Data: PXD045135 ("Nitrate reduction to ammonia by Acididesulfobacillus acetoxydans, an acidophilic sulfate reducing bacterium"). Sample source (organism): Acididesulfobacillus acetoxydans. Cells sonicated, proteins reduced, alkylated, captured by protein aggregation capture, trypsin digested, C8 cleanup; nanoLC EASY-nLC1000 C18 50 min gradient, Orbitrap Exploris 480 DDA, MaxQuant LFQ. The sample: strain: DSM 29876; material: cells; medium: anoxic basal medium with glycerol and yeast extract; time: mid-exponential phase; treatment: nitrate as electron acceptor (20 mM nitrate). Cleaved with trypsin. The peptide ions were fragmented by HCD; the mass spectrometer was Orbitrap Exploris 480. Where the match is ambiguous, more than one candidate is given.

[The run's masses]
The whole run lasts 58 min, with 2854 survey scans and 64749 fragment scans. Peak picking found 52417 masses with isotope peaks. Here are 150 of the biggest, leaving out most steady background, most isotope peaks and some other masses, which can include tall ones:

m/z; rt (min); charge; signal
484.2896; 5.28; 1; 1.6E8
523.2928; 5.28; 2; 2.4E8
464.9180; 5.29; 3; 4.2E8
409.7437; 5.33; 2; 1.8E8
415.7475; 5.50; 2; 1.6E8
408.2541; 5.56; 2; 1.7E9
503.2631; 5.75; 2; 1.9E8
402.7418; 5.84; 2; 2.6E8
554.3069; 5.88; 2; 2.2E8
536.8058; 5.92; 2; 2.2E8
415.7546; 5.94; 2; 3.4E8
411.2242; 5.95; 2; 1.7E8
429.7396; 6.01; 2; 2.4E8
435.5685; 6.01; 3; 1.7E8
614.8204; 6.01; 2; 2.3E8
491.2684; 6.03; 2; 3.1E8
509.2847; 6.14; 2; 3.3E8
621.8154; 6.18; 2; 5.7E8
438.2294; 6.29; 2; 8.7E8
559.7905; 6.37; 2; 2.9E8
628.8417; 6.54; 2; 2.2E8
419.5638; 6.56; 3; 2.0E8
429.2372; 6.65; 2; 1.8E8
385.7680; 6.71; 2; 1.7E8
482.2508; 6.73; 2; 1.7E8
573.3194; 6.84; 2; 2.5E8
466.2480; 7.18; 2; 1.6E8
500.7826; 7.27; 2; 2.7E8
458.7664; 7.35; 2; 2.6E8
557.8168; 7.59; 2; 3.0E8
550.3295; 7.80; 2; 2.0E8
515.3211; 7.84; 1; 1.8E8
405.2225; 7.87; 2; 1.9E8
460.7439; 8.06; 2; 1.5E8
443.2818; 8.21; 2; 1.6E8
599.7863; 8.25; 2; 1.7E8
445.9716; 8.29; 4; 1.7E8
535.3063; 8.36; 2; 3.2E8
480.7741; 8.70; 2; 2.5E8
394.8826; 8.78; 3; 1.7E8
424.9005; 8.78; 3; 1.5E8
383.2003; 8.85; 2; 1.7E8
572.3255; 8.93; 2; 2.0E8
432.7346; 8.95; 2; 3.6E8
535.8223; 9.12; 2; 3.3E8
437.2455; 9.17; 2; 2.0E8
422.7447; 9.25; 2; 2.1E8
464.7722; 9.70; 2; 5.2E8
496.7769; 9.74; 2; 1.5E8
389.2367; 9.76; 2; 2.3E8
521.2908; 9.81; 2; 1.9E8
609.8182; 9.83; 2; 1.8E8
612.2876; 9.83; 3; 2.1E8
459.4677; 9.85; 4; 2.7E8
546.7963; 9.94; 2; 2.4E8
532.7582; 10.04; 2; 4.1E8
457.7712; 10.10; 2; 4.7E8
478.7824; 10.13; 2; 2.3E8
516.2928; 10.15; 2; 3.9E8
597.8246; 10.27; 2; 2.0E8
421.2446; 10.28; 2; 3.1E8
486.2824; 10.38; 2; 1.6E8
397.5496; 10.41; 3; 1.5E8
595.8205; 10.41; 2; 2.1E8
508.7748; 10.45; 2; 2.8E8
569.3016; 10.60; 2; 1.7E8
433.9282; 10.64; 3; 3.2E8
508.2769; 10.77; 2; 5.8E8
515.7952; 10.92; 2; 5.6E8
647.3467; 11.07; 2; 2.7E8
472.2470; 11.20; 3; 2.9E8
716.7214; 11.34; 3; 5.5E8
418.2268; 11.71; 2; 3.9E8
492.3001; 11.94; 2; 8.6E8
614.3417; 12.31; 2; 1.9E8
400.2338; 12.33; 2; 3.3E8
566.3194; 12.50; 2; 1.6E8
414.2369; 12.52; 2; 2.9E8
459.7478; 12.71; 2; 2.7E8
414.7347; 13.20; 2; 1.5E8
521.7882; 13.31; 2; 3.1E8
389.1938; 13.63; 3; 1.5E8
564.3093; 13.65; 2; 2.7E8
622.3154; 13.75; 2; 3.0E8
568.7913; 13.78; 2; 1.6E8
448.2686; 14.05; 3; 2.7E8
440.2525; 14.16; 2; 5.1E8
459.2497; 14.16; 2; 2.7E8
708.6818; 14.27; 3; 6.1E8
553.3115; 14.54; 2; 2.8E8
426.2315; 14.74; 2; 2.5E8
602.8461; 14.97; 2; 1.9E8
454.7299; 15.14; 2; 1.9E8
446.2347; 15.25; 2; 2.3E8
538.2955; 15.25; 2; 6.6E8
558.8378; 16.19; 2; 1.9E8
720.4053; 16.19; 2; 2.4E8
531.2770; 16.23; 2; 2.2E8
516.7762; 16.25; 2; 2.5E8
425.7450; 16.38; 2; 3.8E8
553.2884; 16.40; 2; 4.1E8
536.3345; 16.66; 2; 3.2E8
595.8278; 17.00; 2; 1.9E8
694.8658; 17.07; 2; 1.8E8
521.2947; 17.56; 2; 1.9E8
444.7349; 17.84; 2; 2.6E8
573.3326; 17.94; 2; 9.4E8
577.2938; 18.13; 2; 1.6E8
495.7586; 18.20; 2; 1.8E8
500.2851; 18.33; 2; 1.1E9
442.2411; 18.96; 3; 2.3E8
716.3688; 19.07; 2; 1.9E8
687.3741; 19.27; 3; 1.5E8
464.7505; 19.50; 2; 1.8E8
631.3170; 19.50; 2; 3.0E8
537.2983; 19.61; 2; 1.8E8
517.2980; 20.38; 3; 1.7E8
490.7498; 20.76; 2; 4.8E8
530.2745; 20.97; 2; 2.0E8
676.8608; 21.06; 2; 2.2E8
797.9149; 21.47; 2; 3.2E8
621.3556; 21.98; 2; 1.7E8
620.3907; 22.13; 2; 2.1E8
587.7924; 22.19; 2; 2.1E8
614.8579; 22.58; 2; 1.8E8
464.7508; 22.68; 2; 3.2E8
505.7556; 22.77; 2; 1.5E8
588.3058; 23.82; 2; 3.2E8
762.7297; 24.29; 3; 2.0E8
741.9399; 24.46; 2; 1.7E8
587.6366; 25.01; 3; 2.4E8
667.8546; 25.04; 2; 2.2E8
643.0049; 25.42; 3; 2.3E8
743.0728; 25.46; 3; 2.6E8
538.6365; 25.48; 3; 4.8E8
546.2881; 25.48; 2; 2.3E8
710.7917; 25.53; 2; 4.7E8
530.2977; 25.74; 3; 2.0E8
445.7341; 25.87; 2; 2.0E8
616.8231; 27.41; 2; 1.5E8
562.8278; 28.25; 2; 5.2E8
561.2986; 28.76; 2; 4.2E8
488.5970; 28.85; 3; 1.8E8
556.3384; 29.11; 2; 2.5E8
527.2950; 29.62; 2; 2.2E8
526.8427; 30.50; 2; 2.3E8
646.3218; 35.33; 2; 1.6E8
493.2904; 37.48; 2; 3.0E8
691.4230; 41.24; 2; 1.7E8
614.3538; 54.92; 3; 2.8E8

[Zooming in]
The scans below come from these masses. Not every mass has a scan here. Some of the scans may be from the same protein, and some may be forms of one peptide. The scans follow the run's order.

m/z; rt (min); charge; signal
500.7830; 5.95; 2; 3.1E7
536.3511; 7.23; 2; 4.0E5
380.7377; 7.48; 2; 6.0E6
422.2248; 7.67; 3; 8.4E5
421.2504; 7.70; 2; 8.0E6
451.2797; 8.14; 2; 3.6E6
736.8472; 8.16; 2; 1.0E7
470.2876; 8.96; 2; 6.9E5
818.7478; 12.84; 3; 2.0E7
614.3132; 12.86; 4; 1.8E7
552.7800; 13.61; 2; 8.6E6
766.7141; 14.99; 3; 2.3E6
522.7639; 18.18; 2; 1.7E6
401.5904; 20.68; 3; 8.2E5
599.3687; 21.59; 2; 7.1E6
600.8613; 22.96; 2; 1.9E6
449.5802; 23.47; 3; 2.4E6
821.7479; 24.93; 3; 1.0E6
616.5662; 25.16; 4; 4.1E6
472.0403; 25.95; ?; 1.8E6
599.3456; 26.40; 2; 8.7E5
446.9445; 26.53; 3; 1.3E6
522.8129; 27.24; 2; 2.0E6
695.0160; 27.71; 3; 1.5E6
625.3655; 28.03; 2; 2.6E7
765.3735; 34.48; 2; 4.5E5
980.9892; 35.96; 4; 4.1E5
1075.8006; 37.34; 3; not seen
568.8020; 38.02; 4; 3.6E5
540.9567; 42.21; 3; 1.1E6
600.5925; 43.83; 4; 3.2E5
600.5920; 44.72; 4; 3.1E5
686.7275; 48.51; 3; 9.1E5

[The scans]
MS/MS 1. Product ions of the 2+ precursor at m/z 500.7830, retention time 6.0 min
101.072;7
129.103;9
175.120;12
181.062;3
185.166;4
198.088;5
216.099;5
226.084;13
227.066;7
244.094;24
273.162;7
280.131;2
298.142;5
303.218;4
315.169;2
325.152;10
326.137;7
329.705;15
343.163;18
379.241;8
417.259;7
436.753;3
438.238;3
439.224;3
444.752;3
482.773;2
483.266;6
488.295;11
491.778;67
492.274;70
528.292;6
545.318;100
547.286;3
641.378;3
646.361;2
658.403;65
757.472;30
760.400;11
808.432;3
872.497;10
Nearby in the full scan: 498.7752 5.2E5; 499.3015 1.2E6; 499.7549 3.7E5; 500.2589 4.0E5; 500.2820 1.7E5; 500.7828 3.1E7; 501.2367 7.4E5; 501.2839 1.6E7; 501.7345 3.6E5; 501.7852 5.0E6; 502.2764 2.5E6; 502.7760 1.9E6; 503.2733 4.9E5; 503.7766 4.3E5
First choice: QDVLGANKR
Confidence: 0.99
Source protein: Glycoside hydrolase superfamily (DEACI_0510, A0A8S0XAI4)
Labelled peaks: y1 = 175.120 | y2 = 303.218 | y3 = 417.259 | y4 = 488.295 | y5 = 545.318 | y5++ = 273.162 | y6 = 658.403 | y6++ = 329.705 | y7 = 757.472 | y7++ = 379.241 | y8 = 872.497 | y8++ = 436.753 | b2 = 244.094 | b3 = 343.163 | y5-NH3 = 528.292 | y6-NH3 = 641.378 | b2-H2O = 226.084 | b2-NH3 = 227.066 | b3-H2O = 325.152 | b3-NH3 = 326.137 | b4-H2O = 438.238 | b4-NH3 = 439.224 | b8-H2O = 808.432 | a1 = 101.072 | a2 = 216.099 | a3 = 315.169 | prec-H2O++ = 491.778 | prec-NH3++ = 492.274

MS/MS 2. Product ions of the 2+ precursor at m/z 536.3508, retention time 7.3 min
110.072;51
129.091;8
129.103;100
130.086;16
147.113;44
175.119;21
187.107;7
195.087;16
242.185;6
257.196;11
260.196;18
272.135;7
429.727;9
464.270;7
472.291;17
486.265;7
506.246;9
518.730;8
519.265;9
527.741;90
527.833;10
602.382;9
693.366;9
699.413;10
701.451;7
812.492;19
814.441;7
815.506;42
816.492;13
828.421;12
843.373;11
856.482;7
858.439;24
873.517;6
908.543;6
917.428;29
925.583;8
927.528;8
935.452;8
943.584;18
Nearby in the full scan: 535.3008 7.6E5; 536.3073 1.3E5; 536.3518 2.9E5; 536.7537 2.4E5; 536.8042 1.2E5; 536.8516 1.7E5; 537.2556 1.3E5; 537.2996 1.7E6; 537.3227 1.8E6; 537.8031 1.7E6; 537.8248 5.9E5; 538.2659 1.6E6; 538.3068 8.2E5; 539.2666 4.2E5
First choice: KKNVGTALLK
Confidence: 0.99
Source protein: Mosc domain protein (DEACI_0604, A0A8S0VWD2)
Labelled peaks: y1 = 147.113 | y2 = 260.196 | y6 = 602.382 | y7 = 701.451 | y8 = 815.506 | y9 = 943.584 | b2 = 257.196 | b7 = 699.413 | b8 = 812.492 | b9 = 925.583 | y1-H2O = 129.103 | y1-NH3 = 130.086 | y2-H2O = 242.185 | b9-NH3 = 908.543 | prec-NH3++ = 527.833

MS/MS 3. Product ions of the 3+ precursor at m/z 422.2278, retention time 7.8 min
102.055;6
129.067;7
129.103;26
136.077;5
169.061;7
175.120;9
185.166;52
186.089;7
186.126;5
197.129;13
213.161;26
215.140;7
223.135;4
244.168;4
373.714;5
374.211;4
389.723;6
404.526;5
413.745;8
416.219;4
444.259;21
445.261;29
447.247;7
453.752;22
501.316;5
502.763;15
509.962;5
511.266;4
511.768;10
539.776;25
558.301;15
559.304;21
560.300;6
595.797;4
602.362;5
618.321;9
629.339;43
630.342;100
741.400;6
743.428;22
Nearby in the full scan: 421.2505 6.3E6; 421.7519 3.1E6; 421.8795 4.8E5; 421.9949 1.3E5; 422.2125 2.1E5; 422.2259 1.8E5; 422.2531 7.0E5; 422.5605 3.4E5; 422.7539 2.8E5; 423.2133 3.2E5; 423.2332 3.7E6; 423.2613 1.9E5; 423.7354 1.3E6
First choice: EIEFKGEERK
Confidence: 0.90
Source protein: Winged helix-turn-helix DNA-binding domain protein (DEACI_4034, A0A8S0X1L1)
Labelled peaks: y5 = 618.321 | y6++ = 373.714 | y7++ = 447.247 | y8++ = 511.768 | y1-H2O = 129.103 | y8-H2O++ = 502.763 | y9-H2O++ = 559.304 | b5-H2O = 629.339 | a1 = 102.055 | a2 = 215.140 | prec-H2O+++ = 416.219

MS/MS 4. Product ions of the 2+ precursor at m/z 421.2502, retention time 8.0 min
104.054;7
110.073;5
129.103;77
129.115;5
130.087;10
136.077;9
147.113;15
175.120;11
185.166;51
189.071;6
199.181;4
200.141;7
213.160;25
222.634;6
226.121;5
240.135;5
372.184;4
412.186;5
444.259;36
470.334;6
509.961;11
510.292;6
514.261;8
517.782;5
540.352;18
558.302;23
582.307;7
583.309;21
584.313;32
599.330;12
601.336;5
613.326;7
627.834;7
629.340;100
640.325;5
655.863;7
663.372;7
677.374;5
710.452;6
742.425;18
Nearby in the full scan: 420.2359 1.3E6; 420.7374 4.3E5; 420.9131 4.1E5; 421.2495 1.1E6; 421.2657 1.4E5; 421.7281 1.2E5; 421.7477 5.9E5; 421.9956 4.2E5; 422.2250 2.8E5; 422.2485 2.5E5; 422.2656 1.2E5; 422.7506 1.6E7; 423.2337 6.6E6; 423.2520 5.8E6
First choice: VLANPATR
Confidence: 0.99
Source protein: Glycoside hydrolase superfamily (DEACI_0510, A0A8S0XAI4)
Labelled peaks: y1 = 175.120 | y4 = 444.259 | y4++ = 222.634 | y5 = 558.302 | y6 = 629.340 | y7 = 742.425 | b2 = 213.160 | a2 = 185.166 | immonium R = 129.115

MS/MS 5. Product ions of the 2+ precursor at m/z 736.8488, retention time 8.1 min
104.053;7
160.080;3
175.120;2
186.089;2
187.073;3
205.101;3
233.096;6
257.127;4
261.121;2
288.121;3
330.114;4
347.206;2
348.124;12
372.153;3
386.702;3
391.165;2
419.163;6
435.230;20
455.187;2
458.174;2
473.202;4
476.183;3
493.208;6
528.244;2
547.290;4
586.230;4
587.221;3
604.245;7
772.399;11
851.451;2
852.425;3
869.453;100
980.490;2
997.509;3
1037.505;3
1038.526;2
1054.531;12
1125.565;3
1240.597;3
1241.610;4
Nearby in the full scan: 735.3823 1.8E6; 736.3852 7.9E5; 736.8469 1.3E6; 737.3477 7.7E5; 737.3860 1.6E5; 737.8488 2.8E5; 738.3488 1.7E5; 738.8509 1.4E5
First choice: MTDAGQPPQAEATR
Confidence: 0.99
Source protein: Glycoside hydrolase superfamily (DEACI_0510, A0A8S0XAI4)
Labelled peaks: y1 = 175.120 | y3 = 347.206 | y5 = 547.290 | y7 = 772.399 | y7++ = 386.702 | y8 = 869.453 | y8++ = 435.230 | y9 = 997.509 | y10 = 1054.531 | y11 = 1125.565 | y12 = 1240.597 | b2 = 233.096 | b3 = 348.124 | b4 = 419.163 | b5 = 476.183 | b6 = 604.245 | y8-H2O = 851.451 | y8-NH3 = 852.425 | y9-NH3 = 980.490 | y10-NH3 = 1037.505 | b3-H2O = 330.114 | b5-H2O = 458.174 | b6-H2O = 586.230 | b6-NH3 = 587.221 | a2 = 205.101 | a4 = 391.165 | int(GQ) = 186.089 | int(DA) = 187.073 | int(AGQ) = 257.127 | int(TDA) = 288.121 | int(DAGQ) = 372.153 | immonium M = 104.053 | y12 13C = 1241.610

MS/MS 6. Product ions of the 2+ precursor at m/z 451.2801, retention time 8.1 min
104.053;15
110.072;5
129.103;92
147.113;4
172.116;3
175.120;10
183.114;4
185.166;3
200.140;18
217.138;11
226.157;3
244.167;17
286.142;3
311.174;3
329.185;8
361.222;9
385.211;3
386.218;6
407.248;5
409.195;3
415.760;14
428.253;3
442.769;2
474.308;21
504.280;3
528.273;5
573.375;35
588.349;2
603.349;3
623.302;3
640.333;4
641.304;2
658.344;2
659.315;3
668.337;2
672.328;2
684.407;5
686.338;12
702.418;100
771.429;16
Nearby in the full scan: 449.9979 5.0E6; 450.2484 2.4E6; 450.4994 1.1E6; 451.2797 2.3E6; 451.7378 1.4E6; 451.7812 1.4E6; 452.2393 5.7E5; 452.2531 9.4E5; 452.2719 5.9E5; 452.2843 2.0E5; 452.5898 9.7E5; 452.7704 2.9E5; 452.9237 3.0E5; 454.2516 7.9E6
First choice: AKEVLSVR
Confidence: 0.99
Source protein: Probable nitronate monooxygenase (DEACI_0866, A0A8S0Y437)
Labelled peaks: y1 = 175.120 | y3 = 361.222 | y4 = 474.308 | y5 = 573.375 | y6 = 702.418 | y7++ = 415.760 | b2 = 200.140 | b3 = 329.185 | b4 = 428.253 | y6-H2O = 684.407 | y7-NH3++ = 407.248 | b2-NH3 = 183.114 | b3-H2O = 311.174 | prec-NH3++ = 442.769

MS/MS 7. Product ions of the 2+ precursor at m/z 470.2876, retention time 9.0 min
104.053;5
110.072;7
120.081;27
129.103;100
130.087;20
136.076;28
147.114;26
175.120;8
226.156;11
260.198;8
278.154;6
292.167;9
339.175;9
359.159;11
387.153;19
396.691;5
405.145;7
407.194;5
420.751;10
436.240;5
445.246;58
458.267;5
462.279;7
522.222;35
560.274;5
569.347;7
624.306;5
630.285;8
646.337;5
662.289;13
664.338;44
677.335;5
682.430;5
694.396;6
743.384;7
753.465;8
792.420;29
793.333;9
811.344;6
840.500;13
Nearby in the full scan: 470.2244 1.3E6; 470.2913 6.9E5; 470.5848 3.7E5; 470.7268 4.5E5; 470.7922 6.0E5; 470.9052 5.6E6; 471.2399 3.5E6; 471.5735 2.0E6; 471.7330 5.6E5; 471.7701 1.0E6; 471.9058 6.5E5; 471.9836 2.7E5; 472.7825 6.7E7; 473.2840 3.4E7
First choice: VSALHTALK
Confidence: 0.99
Source protein: Glycoside hydrolase superfamily (DEACI_0510, A0A8S0XAI4)
Labelled peaks: y1 = 147.114 | y2 = 260.198 | y5 = 569.347 | y6 = 682.430 | y7 = 753.465 | y8 = 840.500 | y8++ = 420.751 | y1-H2O = 129.103 | y1-NH3 = 130.087 | immonium H = 110.072

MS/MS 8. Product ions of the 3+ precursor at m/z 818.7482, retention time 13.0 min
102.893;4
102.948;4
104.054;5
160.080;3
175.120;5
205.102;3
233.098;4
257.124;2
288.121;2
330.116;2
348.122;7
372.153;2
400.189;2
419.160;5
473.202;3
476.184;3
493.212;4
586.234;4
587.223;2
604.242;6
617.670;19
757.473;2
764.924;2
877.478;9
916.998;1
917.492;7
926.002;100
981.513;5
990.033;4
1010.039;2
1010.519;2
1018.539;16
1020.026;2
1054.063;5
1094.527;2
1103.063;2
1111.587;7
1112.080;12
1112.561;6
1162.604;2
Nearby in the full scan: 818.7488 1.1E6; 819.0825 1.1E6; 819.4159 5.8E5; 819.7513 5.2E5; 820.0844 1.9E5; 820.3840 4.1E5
Relative to scan 5, this peptide measures about 981.54 Da heavier. Recurring here: scan 5's b2, b3, b4, b5, b6 and y1. Shifted by that mass, divided by the ion's charge: scan 5's y7++ to 877.478 (y16++ here), y8++ to 926.002 (y17++ here).
First choice: MTDAGQPPQAEATRQDVLGANKR
Confidence: 0.90
Source protein: Glycoside hydrolase superfamily (DEACI_0510, A0A8S0XAI4)
Labelled peaks: y1 = 175.120 | y7 = 757.473 | y14++ = 764.924 | y16++ = 877.478 | y17++ = 926.002 | y18++ = 990.033 | y19++ = 1018.539 | y20++ = 1054.063 | y21++ = 1111.587 | b2 = 233.098 | b3 = 348.122 | b4 = 419.160 | b5 = 476.184 | b6 = 604.242 | y17-H2O++ = 916.998 | y17-NH3++ = 917.492 | y18-NH3++ = 981.513 | y19-NH3++ = 1010.039 | y21-NH3++ = 1103.063 | b3-H2O = 330.116 | b6-H2O = 586.234 | b6-NH3 = 587.223 | a2 = 205.102 | int(AGQ) = 257.124 | int(TDA) = 288.121 | int(DAGQ) = 372.153 | immonium M = 104.054 | y21++ 13C = 1112.080

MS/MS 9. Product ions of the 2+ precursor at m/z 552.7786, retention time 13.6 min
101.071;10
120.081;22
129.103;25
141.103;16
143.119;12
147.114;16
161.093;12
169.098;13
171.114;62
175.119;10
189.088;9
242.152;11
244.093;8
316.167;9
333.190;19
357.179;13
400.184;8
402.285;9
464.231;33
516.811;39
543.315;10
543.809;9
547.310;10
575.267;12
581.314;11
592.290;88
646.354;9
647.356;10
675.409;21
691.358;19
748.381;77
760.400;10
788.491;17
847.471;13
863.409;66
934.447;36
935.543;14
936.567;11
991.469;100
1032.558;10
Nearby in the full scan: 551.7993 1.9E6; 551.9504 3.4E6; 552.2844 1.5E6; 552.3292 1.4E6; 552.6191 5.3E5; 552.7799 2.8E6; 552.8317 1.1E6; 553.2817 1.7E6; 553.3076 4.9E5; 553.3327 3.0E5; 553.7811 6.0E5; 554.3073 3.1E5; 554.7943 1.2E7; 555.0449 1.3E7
First choice: LGADGVQMGTR
Confidence: 0.99
Source protein: Probable nitronate monooxygenase (DEACI_0866, A0A8S0Y437)
Labelled peaks: y1 = 175.119 | y3 = 333.190 | y4 = 464.231 | y5 = 592.290 | y6 = 691.358 | y7 = 748.381 | y8 = 863.409 | y9 = 934.447 | y10 = 991.469 | b2 = 171.114 | b3 = 242.152 | b4 = 357.179 | y3-NH3 = 316.167 | y5-NH3 = 575.267 | a2 = 143.119 | int(GAD) = 244.093 | int(DGVQ) = 400.184 | immonium Q = 101.071

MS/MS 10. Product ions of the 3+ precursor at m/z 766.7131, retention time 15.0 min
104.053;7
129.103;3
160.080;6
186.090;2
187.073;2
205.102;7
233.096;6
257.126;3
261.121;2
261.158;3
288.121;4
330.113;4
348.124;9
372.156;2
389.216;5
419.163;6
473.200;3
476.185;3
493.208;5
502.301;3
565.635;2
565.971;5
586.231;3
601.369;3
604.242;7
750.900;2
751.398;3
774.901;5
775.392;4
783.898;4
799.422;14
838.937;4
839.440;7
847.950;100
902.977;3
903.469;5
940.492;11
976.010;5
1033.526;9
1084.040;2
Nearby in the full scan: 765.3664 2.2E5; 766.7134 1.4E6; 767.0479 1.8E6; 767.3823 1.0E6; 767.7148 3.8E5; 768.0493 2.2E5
Against scan 8, this peptide measures about 156.11 Da lighter. The peaks in common include that scan's b2, b3, b4, b5 and b6. Moved by the same mass, divided by the ion's charge: that scan's y7 to 601.369 (y6 here), y16++ to 799.422 (y15++ here), y17++ to 847.950 (y16++ here), y19++ to 940.492 (y18++ here), y20++ to 976.010 (y19++ here).
First choice: MTDAGQPPQAEATRQDVLGANK
Confidence: 0.99
Source protein: Glycoside hydrolase superfamily (DEACI_0510, A0A8S0XAI4)
Labelled peaks: y2 = 261.158 | y4 = 389.216 | y5 = 502.301 | y6 = 601.369 | y14++ = 750.900 | y15++ = 799.422 | y16++ = 847.950 | y18++ = 940.492 | y19++ = 976.010 | y20++ = 1033.526 | y21++ = 1084.040 | b2 = 233.096 | b3 = 348.124 | b4 = 419.163 | b5 = 476.185 | b6 = 604.242 | y1-H2O = 129.103 | y16-H2O++ = 838.937 | y16-NH3++ = 839.440 | y17-H2O++ = 902.977 | y17-NH3++ = 903.469 | b3-H2O = 330.113 | b6-H2O = 586.231 | a2 = 205.102 | int(GQ) = 186.090 | int(DA) = 187.073 | int(AGQ) = 257.126 | int(TDA) = 288.121 | int(DAGQ) = 372.156 | immonium M = 104.053 | y14++ 13C = 751.398

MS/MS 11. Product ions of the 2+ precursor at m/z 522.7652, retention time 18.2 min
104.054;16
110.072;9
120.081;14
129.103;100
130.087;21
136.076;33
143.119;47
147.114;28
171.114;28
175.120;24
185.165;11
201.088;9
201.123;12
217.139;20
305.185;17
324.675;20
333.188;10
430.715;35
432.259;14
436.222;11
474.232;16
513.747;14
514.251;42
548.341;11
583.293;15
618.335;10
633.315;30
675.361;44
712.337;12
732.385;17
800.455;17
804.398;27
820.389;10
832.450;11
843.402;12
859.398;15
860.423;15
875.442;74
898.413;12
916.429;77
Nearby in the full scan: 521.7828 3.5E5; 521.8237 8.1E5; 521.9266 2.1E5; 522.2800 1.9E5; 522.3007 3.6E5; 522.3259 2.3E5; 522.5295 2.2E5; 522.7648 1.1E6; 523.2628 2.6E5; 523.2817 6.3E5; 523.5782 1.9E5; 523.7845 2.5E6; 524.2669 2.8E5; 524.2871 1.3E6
First choice: KGFEFMGTK
Confidence: 0.99
Source protein: Winged helix-turn-helix DNA-binding domain protein (DEACI_4034, A0A8S0X1L1)
Labelled peaks: y1 = 147.114 | y3 = 305.185 | y4 = 436.222 | y5 = 583.293 | y6 = 712.337 | y7 = 859.398 | y8 = 916.429 | b3 = 333.188 | b8 = 898.413 | y1-H2O = 129.103 | y1-NH3 = 130.087 | prec-NH3++ = 514.251 | immonium M = 104.054 | immonium F = 120.081
Likely co-fragmented peptide: AVAEGWVSAR, charge 2, m/z 523.28; its peaks: b2 = 171.114 | y1 = 175.120 | y4 = 432.259 | y5 = 618.335 | y6 = 675.361 | y7 = 804.398 | y8 = 875.442

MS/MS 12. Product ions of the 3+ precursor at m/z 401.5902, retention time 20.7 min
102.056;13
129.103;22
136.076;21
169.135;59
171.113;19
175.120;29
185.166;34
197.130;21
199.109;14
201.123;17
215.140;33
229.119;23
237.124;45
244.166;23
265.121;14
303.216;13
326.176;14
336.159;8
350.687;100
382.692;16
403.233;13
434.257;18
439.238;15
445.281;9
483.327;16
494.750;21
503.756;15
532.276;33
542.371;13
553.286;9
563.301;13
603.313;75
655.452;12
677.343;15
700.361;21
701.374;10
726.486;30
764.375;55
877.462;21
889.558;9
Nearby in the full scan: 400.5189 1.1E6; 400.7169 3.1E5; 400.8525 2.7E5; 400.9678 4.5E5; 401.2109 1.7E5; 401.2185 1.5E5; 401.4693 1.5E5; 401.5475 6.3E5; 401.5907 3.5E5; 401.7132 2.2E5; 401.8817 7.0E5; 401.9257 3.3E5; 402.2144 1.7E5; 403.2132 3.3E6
First choice: VITYALGKIPK
Confidence: 0.99
Source protein: Glycoside hydrolase superfamily (DEACI_0510, A0A8S0XAI4)
Labelled peaks: y2 = 244.166 | y5 = 542.371 | y6 = 655.452 | y7 = 726.486 | y8 = 889.558 | y8++ = 445.281 | y1-H2O = 129.103 | a2 = 185.166 | immonium Y = 136.076

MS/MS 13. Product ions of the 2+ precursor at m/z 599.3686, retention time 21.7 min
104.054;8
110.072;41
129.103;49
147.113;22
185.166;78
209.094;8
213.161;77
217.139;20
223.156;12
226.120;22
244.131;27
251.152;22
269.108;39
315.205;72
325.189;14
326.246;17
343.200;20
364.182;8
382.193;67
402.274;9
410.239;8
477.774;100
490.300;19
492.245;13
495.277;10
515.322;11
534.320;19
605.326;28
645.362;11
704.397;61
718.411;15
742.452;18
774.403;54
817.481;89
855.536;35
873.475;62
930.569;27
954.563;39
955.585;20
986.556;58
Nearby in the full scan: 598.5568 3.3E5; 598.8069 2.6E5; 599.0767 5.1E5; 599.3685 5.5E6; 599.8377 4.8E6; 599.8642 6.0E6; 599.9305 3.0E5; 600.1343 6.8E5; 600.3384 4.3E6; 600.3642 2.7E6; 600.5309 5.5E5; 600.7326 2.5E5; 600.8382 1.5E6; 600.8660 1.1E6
First choice: DKVLNISIPAK
Confidence: 0.99
Source protein: Glycoside hydrolase superfamily (DEACI_0510, A0A8S0XAI4)
Labelled peaks: y1 = 147.113 | y3 = 315.205 | y5 = 515.322 | y7 = 742.452 | y8 = 855.536 | b2 = 244.131 | b3 = 343.200 | y1-H2O = 129.103 | b2-H2O = 226.120 | b3-H2O = 325.189
Likely co-fragmented peptide: VLLVEQDGVVK, charge 2, m/z 599.86; its peaks: b2 = 213.161 | b3 = 326.246 | y4 = 402.274 | y6 = 645.362 | y7 = 774.403 | y8 = 873.475 | y9 = 986.556

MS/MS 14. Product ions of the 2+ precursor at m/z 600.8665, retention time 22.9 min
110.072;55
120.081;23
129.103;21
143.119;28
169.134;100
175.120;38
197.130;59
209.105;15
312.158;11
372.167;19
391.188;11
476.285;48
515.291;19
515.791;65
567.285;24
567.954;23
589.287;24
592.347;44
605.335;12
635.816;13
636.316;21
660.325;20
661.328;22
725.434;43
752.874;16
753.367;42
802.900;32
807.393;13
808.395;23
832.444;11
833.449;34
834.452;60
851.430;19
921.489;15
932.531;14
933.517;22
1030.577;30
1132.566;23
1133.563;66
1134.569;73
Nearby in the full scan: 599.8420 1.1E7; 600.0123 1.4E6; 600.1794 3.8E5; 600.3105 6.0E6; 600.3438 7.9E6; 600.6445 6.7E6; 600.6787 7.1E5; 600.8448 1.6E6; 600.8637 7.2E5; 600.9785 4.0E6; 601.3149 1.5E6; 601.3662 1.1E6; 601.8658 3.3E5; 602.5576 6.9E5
First choice: RLNILDTSLR
Confidence: 0.60
Source protein: Winged helix-turn-helix DNA-binding domain protein (DEACI_4034, A0A8S0X1L1), if the peptide is right
Labelled peaks: y1 = 175.120 | y4 = 476.285 | b6 = 725.434 | prec-NH3++ = 592.347

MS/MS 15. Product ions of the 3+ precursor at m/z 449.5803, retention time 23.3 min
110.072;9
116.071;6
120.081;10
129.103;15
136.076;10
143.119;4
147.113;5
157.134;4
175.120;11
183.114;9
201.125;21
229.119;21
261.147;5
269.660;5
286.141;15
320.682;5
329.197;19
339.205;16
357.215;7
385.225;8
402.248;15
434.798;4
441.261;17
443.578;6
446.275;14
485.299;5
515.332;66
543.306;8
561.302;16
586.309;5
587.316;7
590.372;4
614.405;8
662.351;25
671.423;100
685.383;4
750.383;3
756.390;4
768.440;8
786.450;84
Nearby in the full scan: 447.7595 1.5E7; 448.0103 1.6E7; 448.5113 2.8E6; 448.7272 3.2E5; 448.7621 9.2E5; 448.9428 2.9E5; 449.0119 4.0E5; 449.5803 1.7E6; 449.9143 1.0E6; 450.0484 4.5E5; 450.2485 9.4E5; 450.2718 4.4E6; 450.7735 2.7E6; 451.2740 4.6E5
First choice: GIRNPFTDSLAR
Confidence: 0.99
Source protein: Probable nitronate monooxygenase (DEACI_0866, A0A8S0Y437)
Labelled peaks: y1 = 175.120 | y4 = 446.275 | y5 = 561.302 | y6 = 662.351 | b4 = 441.261 | b5++ = 269.660 | b6 = 685.383 | b5-NH3++ = 261.147 | a2 = 143.119 | prec-H2O+++ = 443.578 | immonium F = 120.081
Likely co-fragmented peptide: LDGVLNLR, charge 2, m/z 450.27; its peaks: b2 = 229.119 | b3 = 286.141 | y3 = 402.248 | y4 = 515.332 | y5 = 614.405 | y6 = 671.423 | y7 = 786.450

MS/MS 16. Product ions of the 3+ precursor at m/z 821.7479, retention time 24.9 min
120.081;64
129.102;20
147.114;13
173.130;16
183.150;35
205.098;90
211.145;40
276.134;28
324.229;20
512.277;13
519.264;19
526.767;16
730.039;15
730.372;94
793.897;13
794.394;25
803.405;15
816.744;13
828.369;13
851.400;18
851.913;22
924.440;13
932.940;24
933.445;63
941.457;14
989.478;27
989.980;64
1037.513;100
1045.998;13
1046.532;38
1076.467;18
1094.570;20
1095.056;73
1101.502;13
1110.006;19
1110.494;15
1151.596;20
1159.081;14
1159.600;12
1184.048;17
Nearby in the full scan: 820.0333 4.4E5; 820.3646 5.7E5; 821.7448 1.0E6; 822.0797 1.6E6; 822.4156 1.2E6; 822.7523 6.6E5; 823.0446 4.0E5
First choice: FGAPLLYDAHNQVPHYQYTTK
Confidence: 0.99
Source protein: Glycoside hydrolase superfamily (DEACI_0510, A0A8S0XAI4)
Labelled peaks: y1 = 147.114 | y4 = 512.277 | y6 = 803.405 | y8 = 1037.513 | y8++ = 519.264 | y13++ = 793.897 | y14++ = 851.400 | y15++ = 932.940 | y16++ = 989.478 | y17++ = 1045.998 | y18++ = 1094.570 | y18+++ = 730.039 | b2 = 205.098 | b3 = 276.134 | b20++ = 1159.081 | y1-H2O = 129.102 | y15-NH3++ = 924.440 | int(PLL) = 324.229 | immonium F = 120.081 | y13++ 13C = 794.394

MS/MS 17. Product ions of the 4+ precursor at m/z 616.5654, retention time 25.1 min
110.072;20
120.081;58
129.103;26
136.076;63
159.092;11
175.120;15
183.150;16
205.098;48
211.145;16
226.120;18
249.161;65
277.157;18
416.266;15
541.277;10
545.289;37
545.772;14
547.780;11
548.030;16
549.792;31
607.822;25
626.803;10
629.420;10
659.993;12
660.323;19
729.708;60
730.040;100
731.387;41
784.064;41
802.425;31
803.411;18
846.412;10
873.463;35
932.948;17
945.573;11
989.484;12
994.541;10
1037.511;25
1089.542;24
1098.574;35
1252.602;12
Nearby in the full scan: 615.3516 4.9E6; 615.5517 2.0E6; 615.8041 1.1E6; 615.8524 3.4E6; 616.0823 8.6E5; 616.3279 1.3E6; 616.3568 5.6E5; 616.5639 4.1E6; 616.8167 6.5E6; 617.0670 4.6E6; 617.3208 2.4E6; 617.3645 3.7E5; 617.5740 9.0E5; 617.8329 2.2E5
Same neutral mass as scan 16, at another charge and at about the same time. The peaks in common include scan 16's b2, y6, y8, y15++, y16++ and y18+++.
First choice: FGAPLLYDAHNQVPHYQYTTK
Confidence: 0.90
Source protein: Glycoside hydrolase superfamily (DEACI_0510, A0A8S0XAI4)
Labelled peaks: y6 = 803.411 | y8 = 1037.511 | y15++ = 932.948 | y16++ = 989.484 | y16+++ = 659.993 | y18+++ = 730.040 | y18++++ = 547.780 | b2 = 205.098 | y1-H2O = 129.103 | int(GAP) = 226.120 | immonium H = 110.072 | immonium F = 120.081 | immonium Y = 136.076 | y18++++ 13C = 548.030 | y16+++ 13C = 660.323

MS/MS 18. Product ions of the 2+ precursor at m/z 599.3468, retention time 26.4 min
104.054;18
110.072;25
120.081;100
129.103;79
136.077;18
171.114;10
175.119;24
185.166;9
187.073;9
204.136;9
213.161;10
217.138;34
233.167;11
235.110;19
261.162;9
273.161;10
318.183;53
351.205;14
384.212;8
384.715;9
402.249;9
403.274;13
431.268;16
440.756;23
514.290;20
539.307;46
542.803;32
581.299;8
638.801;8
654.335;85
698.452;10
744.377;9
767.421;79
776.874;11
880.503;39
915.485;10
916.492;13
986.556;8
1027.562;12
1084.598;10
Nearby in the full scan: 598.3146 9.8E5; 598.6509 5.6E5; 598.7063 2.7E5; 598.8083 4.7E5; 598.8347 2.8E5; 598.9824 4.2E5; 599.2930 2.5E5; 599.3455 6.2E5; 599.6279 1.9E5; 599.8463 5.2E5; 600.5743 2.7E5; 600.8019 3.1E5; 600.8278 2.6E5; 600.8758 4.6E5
First choice: LGFLIDHLNR
Confidence: 0.99
Source protein: Winged helix-turn-helix DNA-binding domain protein (DEACI_4034, A0A8S0X1L1)
Labelled peaks: y1 = 175.119 | y3 = 402.249 | y4 = 539.307 | y5 = 654.335 | y6 = 767.421 | y6++ = 384.212 | y7 = 880.503 | y7++ = 440.756 | y8++ = 514.290 | y9 = 1084.598 | y9++ = 542.803 | b2 = 171.114 | b3 = 318.183 | b4 = 431.268 | a4 = 403.274 | int(FL-CO) = 233.167 | int(FL) = 261.162 | immonium H = 110.072 | immonium F = 120.081

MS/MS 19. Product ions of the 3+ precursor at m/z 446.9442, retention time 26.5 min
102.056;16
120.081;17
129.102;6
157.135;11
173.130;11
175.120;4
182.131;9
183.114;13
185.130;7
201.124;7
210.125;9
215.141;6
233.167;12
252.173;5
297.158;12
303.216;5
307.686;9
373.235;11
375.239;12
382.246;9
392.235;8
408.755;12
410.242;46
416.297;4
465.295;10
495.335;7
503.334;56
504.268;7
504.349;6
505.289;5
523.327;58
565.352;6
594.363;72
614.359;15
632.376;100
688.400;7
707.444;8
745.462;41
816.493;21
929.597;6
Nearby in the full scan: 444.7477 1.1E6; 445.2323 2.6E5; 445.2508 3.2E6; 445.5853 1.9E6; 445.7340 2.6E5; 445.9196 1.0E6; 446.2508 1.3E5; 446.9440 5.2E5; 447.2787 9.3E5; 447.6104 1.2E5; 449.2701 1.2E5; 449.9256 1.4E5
First choice: QVS[Dehydrated]LLALESIRK
Confidence: 0.60
Source protein: Mosc domain protein (DEACI_0604, A0A8S0VWD2), if the peptide is right
Labelled peaks: y2 = 303.216 | y3 = 416.297 | y4 = 503.334 | y4++ = 252.173 | y5 = 632.376 | y6 = 745.462 | y6++ = 373.235 | y7 = 816.493 | y7++ = 408.755 | y8++ = 465.295 | b3 = 297.158 | b4 = 410.242 | b5 = 523.327 | b6 = 594.363 | b7 = 707.444 | y1-H2O = 129.102 | y5-H2O = 614.359 | y5-H2O++ = 307.686 | b2-H2O = 210.125 | b4-H2O = 392.235 | a4 = 382.246 | a5 = 495.335 | int(LA-CO) = 157.135 | int(SI-CO) = 173.130 | int(S[Dehydrated]L) = 183.114 | int(LA) = 185.130 | int(SI) = 201.124 | immonium E = 102.056

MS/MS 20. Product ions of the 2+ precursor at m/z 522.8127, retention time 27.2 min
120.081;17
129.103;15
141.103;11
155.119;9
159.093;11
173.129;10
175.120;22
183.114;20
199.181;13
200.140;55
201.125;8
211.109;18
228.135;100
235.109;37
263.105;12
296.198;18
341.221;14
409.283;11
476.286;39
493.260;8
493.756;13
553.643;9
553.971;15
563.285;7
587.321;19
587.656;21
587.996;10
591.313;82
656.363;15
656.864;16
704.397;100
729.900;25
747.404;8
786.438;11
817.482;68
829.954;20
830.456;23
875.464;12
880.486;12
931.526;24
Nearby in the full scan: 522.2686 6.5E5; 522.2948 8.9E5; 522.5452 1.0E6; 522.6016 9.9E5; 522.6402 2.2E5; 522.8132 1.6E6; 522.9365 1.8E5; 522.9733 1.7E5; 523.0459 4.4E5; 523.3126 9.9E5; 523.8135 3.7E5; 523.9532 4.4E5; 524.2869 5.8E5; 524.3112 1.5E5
First choice: LNILDTSLR
Confidence: 0.99
Source protein: Winged helix-turn-helix DNA-binding domain protein (DEACI_4034, A0A8S0X1L1)
Labelled peaks: y1 = 175.120 | y4 = 476.286 | y5 = 591.313 | y6 = 704.397 | y7 = 817.482 | y8 = 931.526 | b2 = 228.135 | b3 = 341.221 | b2-NH3 = 211.109 | a2 = 200.140 | int(SL-CO) = 173.129 | int(SL-H2O) = 183.114 | int(SL) = 201.125

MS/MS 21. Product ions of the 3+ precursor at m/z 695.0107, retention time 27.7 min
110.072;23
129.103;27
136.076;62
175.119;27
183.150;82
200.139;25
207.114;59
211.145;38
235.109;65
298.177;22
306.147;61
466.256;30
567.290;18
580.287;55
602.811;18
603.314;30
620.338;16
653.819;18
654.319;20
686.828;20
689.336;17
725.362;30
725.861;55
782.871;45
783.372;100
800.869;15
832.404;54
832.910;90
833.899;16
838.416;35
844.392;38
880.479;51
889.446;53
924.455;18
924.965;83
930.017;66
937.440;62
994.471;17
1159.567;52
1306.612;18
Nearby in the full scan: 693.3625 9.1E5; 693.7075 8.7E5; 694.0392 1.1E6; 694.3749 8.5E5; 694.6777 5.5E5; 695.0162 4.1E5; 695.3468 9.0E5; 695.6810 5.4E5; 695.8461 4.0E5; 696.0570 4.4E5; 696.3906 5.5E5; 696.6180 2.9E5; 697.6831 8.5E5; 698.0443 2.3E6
First choice: AYALVDN[Deamidated]MAGGGFDANLARR
Confidence: 0.55
Also possible: AYALVDNMAGGGFDAN[Deamidated]LARR - 0.20
The site of the modification is ambiguous.
Source protein: Glycoside hydrolase superfamily (DEACI_0510, A0A8S0XAI4), if the peptide is right
Labelled peaks under the best match: y1 = 175.119 | y11++ = 567.290 | y12++ = 602.811 | y14++ = 725.861 | y15++ = 783.372 | y16++ = 832.910 | y17++ = 889.446 | y18++ = 924.965 | b2 = 235.109 | b3 = 306.147 | a2 = 207.114 | prec-NH3+++ = 689.336 | immonium Y = 136.076

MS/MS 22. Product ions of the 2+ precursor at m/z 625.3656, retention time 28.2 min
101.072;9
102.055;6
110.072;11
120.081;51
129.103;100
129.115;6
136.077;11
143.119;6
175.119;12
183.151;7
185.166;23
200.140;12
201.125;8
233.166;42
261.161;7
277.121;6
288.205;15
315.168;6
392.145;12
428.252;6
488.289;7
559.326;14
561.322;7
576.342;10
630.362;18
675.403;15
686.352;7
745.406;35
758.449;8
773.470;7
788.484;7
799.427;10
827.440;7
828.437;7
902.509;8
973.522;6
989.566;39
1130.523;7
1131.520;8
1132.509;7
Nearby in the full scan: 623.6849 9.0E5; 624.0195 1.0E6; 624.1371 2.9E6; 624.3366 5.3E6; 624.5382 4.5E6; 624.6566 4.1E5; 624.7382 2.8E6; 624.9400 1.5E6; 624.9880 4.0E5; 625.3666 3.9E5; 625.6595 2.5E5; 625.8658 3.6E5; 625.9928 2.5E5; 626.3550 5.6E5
First choice: FISNLVNLTTK
Confidence: 0.90
Source protein: Glycoside hydrolase superfamily (DEACI_0510, A0A8S0XAI4)
Labelled peaks: y5 = 576.342 | y6 = 675.403 | y7 = 788.484 | y9 = 989.566 | b2 = 261.161 | y1-H2O = 129.103 | a2 = 233.166 | int(ISN) = 315.168 | int(ISNL) = 428.252 | immonium F = 120.081

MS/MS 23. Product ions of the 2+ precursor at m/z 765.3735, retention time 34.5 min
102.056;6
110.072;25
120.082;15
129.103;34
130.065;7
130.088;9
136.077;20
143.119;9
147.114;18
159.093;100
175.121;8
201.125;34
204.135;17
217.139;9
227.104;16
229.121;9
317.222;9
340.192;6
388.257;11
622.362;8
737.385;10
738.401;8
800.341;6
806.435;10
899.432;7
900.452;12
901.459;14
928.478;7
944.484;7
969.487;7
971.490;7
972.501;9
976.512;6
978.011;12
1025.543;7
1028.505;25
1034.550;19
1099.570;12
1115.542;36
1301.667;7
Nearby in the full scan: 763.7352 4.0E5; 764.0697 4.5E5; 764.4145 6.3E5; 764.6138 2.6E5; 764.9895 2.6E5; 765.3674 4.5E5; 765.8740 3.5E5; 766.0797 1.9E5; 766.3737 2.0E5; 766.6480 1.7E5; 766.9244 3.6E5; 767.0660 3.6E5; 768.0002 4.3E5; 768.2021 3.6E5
First choice: DLWSGAYDYAAIGK
Confidence: 0.99
Source protein: Glycoside hydrolase superfamily (DEACI_0510, A0A8S0XAI4)
Labelled peaks: y1 = 147.114 | y2 = 204.135 | y3 = 317.222 | y4 = 388.257 | y6 = 622.362 | y7 = 737.385 | y8 = 900.452 | y9 = 971.490 | y10 = 1028.505 | y11 = 1115.542 | b2 = 229.121 | y1-H2O = 129.103 | y1-NH3 = 130.088 | a2 = 201.125 | immonium Y = 136.077 | immonium W = 159.093 | y8 13C = 901.459

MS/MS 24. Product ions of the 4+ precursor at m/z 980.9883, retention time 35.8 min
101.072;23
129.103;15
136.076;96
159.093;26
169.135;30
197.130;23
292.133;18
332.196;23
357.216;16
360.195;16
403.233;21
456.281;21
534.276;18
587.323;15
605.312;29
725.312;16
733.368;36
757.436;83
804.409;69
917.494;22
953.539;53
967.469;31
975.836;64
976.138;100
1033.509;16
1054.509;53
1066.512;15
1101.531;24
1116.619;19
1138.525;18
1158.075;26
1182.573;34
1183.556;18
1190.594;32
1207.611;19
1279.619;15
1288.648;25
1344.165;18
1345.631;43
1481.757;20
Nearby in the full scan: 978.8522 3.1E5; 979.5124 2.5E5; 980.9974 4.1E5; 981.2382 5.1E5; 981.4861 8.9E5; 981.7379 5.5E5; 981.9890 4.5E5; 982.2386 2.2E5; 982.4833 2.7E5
First choice: DKIVMGLPVYSYDWGSNKPTQPVYQSYAQAMANAK
Confidence: 0.99
Source protein: Glycoside hydrolase superfamily (DEACI_0510, A0A8S0XAI4)
Labelled peaks: y3 = 332.196 | y4 = 403.233 | y5 = 534.276 | y6 = 605.312 | y7 = 733.368 | y8 = 804.409 | y9 = 967.469 | y10 = 1054.509 | y11 = 1182.573 | y12 = 1345.631 | b3 = 357.216 | b4 = 456.281 | b5 = 587.323 | b7 = 757.436 | b9 = 953.539 | b10 = 1116.619 | b13 = 1481.757 | b21++ = 1190.594 | b23++ = 1288.648 | y1-H2O = 129.103 | int(PV-CO) = 169.135 | int(PV) = 197.130 | int(YQ) = 292.133 | int(PVY) = 360.195 | immonium Q = 101.072 | immonium Y = 136.076 | immonium W = 159.093

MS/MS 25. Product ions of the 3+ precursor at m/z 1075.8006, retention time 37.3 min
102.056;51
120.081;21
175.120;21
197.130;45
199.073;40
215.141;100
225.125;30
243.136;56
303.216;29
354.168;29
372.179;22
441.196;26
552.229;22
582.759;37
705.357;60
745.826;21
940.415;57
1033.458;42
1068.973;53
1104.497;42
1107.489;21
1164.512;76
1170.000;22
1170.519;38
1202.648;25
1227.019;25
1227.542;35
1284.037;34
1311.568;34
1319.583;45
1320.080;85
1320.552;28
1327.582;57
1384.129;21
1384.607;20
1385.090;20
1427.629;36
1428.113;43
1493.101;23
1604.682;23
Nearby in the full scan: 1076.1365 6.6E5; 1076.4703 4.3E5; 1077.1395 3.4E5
First choice: ELESEANNMAAWFQNYYGGTEDGSEEKR
Confidence: 0.99
Source protein: Winged helix-turn-helix DNA-binding domain protein (DEACI_4034, A0A8S0X1L1)
Labelled peaks: y1 = 175.120 | y2 = 303.216 | y6 = 705.357 | y10 = 1107.489 | y11 = 1164.512 | y11++ = 582.759 | y12 = 1327.582 | y13++ = 745.826 | y14 = 1604.682 | y16++ = 940.415 | y17++ = 1033.458 | y18++ = 1068.973 | y19++ = 1104.497 | y20++ = 1170.000 | y21++ = 1227.019 | y22++ = 1284.037 | y23++ = 1319.583 | y25++ = 1427.629 | b2 = 243.136 | b3 = 372.179 | b2-H2O = 225.125 | b3-H2O = 354.168 | b4-H2O = 441.196 | a1 = 102.056 | a2 = 215.141 | immonium F = 120.081 | y23++ 13C = 1320.080

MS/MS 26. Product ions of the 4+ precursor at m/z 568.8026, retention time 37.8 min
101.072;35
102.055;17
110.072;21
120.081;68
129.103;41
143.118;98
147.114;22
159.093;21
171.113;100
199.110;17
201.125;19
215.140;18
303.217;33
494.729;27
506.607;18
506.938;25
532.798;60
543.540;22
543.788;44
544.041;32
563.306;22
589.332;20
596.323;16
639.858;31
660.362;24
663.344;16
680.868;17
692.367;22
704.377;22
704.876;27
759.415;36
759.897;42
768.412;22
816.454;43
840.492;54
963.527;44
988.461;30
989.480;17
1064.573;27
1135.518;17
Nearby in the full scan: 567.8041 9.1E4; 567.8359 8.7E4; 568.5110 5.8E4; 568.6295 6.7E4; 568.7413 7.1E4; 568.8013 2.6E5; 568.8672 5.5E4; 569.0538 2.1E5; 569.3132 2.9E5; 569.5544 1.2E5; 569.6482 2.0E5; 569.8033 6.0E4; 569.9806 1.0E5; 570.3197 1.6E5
First choice: TPPAERNDFSAFVSALHTALK
Confidence: 0.60
Source protein: Glycoside hydrolase superfamily (DEACI_0510, A0A8S0XAI4), if the peptide is right
Labelled peaks: y1 = 147.114 | y8 = 840.492 | y20++++ = 543.540 | b2 = 199.110 | y1-H2O = 129.103 | a2 = 171.113 | immonium E = 102.055 | immonium H = 110.072 | immonium F = 120.081 | y20++++ 13C = 543.788 | y20++++ 13C2 = 544.041

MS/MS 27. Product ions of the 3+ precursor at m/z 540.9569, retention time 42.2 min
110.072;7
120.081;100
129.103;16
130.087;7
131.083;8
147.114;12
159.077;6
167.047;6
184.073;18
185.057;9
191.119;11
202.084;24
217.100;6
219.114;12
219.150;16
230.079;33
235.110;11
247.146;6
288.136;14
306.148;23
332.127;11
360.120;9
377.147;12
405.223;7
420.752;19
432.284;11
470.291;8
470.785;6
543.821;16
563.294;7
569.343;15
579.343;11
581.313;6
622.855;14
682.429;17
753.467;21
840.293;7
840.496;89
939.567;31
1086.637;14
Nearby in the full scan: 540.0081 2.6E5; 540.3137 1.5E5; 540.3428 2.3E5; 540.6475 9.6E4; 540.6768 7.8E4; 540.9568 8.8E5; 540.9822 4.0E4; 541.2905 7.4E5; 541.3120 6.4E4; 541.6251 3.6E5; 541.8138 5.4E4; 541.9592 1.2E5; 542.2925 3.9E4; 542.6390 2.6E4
Against scan 7, this peptide measures about 681.29 Da heavier. The peaks in common include scan 7's y1, y5, y6, y7, y8 and y8++.
First choice: NDFSAFVSALHTALK
Confidence: 0.99
Source protein: Glycoside hydrolase superfamily (DEACI_0510, A0A8S0XAI4)
Labelled peaks: y1 = 147.114 | y4 = 432.284 | y5 = 569.343 | y6 = 682.429 | y7 = 753.467 | y8 = 840.496 | y8++ = 420.752 | y9 = 939.567 | y9++ = 470.291 | y10 = 1086.637 | y10++ = 543.821 | y11++ = 579.343 | y12++ = 622.855 | b2 = 230.079 | b3 = 377.147 | y1-H2O = 129.103 | y1-NH3 = 130.087 | b3-NH3 = 360.120 | a2 = 202.084 | int(SA-CO) = 131.083 | int(SA) = 159.077 | int(AF-CO) = 191.119 | int(FS-H2O) = 217.100 | int(AF) = 219.114 | int(FV-CO) = 219.150 | int(FS) = 235.110 | int(FV) = 247.146 | int(FSA-H2O) = 288.136 | int(FSA) = 306.148 | immonium H = 110.072 | immonium F = 120.081

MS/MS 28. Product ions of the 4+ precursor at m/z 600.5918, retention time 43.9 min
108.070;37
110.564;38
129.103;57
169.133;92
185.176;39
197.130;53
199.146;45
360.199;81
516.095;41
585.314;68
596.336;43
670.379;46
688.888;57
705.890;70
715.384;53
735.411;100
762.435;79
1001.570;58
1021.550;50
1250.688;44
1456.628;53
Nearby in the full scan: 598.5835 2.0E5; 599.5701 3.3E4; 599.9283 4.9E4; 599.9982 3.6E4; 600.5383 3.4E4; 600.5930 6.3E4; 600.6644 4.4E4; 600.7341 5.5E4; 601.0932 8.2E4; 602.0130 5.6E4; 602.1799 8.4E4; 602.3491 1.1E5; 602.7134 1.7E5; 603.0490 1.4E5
First choice: PVNGAEITLKELISDAFLKGAGR
Confidence: 0.60
Source protein: Winged helix-turn-helix DNA-binding domain protein (DEACI_4034, A0A8S0X1L1), if the peptide is right
Labelled peaks: y4 = 360.199 | y10 = 1021.550 | y13++ = 688.888 | b2 = 197.130 | a2 = 169.133 | prec-NH3++++ = 596.336

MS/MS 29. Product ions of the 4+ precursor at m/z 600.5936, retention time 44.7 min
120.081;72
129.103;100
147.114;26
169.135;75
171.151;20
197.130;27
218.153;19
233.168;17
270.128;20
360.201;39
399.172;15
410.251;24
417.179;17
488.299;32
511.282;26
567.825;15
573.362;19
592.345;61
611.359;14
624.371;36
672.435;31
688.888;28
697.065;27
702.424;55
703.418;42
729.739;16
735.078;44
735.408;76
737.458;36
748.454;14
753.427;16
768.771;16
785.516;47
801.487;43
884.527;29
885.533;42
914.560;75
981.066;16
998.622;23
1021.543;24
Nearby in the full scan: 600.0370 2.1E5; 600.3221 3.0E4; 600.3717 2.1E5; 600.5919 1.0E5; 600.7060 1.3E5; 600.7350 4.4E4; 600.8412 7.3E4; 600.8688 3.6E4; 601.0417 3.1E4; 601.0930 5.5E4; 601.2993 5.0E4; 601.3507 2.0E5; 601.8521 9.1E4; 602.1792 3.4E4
First choice: PVNGAEITLKELISDAFLKGAGR
Confidence: 0.98
Source protein: Winged helix-turn-helix DNA-binding domain protein (DEACI_4034, A0A8S0X1L1)
Labelled peaks: y4 = 360.201 | y5 = 488.299 | y7 = 748.454 | y8++ = 410.251 | y10 = 1021.543 | y10++ = 511.282 | y11++ = 567.825 | y12++ = 624.371 | y13++ = 688.888 | y17+++ = 611.359 | y18++ = 981.066 | y20+++ = 697.065 | y21+++ = 735.078 | b2 = 197.130 | a2 = 169.135 | immonium F = 120.081 | y21+++ 13C = 735.408
Likely co-fragmented peptide: VKGEPLLFLVNSLAAVK, charge 3, m/z 600.04; its peaks: y1 = 147.114 | y7 = 702.424 | b7 = 737.458 | y8 = 801.487 | b8 = 884.527

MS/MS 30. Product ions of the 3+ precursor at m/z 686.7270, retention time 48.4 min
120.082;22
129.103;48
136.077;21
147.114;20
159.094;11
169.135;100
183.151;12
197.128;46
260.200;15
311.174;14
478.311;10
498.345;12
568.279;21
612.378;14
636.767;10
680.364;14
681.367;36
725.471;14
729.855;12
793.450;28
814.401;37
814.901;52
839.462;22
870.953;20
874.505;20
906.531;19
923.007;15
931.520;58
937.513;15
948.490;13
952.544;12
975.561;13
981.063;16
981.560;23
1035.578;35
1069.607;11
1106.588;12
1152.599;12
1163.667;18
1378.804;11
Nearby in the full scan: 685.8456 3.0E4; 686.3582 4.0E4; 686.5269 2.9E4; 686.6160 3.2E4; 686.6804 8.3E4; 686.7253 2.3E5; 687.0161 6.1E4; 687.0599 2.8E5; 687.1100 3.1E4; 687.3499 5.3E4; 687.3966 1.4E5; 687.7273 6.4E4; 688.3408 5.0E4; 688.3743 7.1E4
Relative to scan 29, this peptide measures about 341.19 Da lighter. Shared peaks include that scan's b2. Shifted by that mass: that scan's y5 to 147.114 (y1 here), y10 to 680.364 (y6 here).
First choice: PVNGAEITLKELISDAFLK
Confidence: 0.99
Source protein: Winged helix-turn-helix DNA-binding domain protein (DEACI_4034, A0A8S0X1L1)
Labelled peaks: y1 = 147.114 | y2 = 260.200 | y4 = 478.311 | y6 = 680.364 | y7 = 793.450 | y8 = 906.531 | y9 = 1035.578 | y10 = 1163.667 | y16++ = 874.505 | y17++ = 931.520 | y18++ = 981.063 | b2 = 197.128 | b3 = 311.174 | b6 = 568.279 | b7 = 681.367 | b13 = 1378.804 | y1-H2O = 129.103 | y17-NH3++ = 923.007 | a2 = 169.135 | immonium F = 120.082 | y18++ 13C = 981.560

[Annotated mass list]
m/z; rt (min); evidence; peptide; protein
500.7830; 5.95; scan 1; QDVLGANKR; Glycoside hydrolase superfamily (A0A8S0XAI4)
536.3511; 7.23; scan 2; KKNVGTALLK; Mosc domain protein (A0A8S0VWD2)
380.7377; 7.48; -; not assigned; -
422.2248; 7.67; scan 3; EIEFKGEERK; Winged helix-turn-helix DNA-binding domain protein (A0A8S0X1L1)
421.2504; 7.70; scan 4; VLANPATR; Glycoside hydrolase superfamily (A0A8S0XAI4)
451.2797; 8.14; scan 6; AKEVLSVR; Probable nitronate monooxygenase (A0A8S0Y437)
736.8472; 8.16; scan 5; MTDAGQPPQAEATR; Glycoside hydrolase superfamily (A0A8S0XAI4)
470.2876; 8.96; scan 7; VSALHTALK; Glycoside hydrolase superfamily (A0A8S0XAI4)
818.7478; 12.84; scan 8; MTDAGQPPQAEATRQDVLGANKR; Glycoside hydrolase superfamily (A0A8S0XAI4)
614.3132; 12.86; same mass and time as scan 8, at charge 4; MTDAGQPPQAEATRQDVLGANKR; Glycoside hydrolase superfamily (A0A8S0XAI4)
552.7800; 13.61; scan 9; LGADGVQMGTR; Probable nitronate monooxygenase (A0A8S0Y437)
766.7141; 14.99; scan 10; MTDAGQPPQAEATRQDVLGANK; Glycoside hydrolase superfamily (A0A8S0XAI4)
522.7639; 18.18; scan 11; KGFEFMGTK; Winged helix-turn-helix DNA-binding domain protein (A0A8S0X1L1)
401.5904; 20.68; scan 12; VITYALGKIPK; Glycoside hydrolase superfamily (A0A8S0XAI4)
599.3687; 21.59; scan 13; DKVLNISIPAK; Glycoside hydrolase superfamily (A0A8S0XAI4)
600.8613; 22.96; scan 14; RLNILDTSLR (uncertain); Winged helix-turn-helix DNA-binding domain protein (A0A8S0X1L1), if the peptide is right
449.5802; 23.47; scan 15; GIRNPFTDSLAR; Probable nitronate monooxygenase (A0A8S0Y437)
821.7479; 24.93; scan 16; FGAPLLYDAHNQVPHYQYTTK; Glycoside hydrolase superfamily (A0A8S0XAI4)
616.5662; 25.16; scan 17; FGAPLLYDAHNQVPHYQYTTK; Glycoside hydrolase superfamily (A0A8S0XAI4)
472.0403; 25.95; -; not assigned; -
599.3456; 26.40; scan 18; LGFLIDHLNR; Winged helix-turn-helix DNA-binding domain protein (A0A8S0X1L1)
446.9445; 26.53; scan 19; QVS[Dehydrated]LLALESIRK (uncertain); Mosc domain protein (A0A8S0VWD2), if the peptide is right
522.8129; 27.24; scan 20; LNILDTSLR; Winged helix-turn-helix DNA-binding domain protein (A0A8S0X1L1)
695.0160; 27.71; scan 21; AYALVDN[Deamidated]MAGGGFDANLARR (uncertain); Glycoside hydrolase superfamily (A0A8S0XAI4), if the peptide is right
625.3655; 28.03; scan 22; FISNLVNLTTK; Glycoside hydrolase superfamily (A0A8S0XAI4)
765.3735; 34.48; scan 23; DLWSGAYDYAAIGK; Glycoside hydrolase superfamily (A0A8S0XAI4)
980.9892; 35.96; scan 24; DKIVMGLPVYSYDWGSNKPTQPVYQSYAQAMANAK; Glycoside hydrolase superfamily (A0A8S0XAI4)
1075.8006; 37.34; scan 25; ELESEANNMAAWFQNYYGGTEDGSEEKR; Winged helix-turn-helix DNA-binding domain protein (A0A8S0X1L1)
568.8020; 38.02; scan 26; TPPAERNDFSAFVSALHTALK (uncertain); Glycoside hydrolase superfamily (A0A8S0XAI4), if the peptide is right
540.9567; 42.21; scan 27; NDFSAFVSALHTALK; Glycoside hydrolase superfamily (A0A8S0XAI4)
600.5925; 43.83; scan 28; PVNGAEITLKELISDAFLKGAGR (uncertain); Winged helix-turn-helix DNA-binding domain protein (A0A8S0X1L1), if the peptide is right
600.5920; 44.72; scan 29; PVNGAEITLKELISDAFLKGAGR; Winged helix-turn-helix DNA-binding domain protein (A0A8S0X1L1)
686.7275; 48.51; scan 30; PVNGAEITLKELISDAFLK; Winged helix-turn-helix DNA-binding domain protein (A0A8S0X1L1)

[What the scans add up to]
- Scans 1, 4, 5, 7, 8, 10, 12, 13, 16, 17, 22, 23, 24 and 27: 13 peptides of Glycoside hydrolase superfamily (DEACI_0510, A0A8S0XAI4). These scans cover residues 36-58, 142-149, 152-162, 181-195, 198-208, 215-228, 259-304 and 306-326 of its 382 residues. Scans 21 and 26 may belong here too.
- Scans 3, 11, 18, 20, 25, 29 and 30: 7 peptides of Winged helix-turn-helix DNA-binding domain protein (DEACI_4034, A0A8S0X1L1). These scans cover residues 2-24, 33-69, 100-109, 169-177 and 254-263 of its 338 residues. Scans 14 and 28 may belong here too.
- Scans 6, 9 and 15: 3 peptides of Probable nitronate monooxygenase (DEACI_0866, A0A8S0Y437). These scans cover residues 187-197, 235-246 and 294-301 of its 314 residues.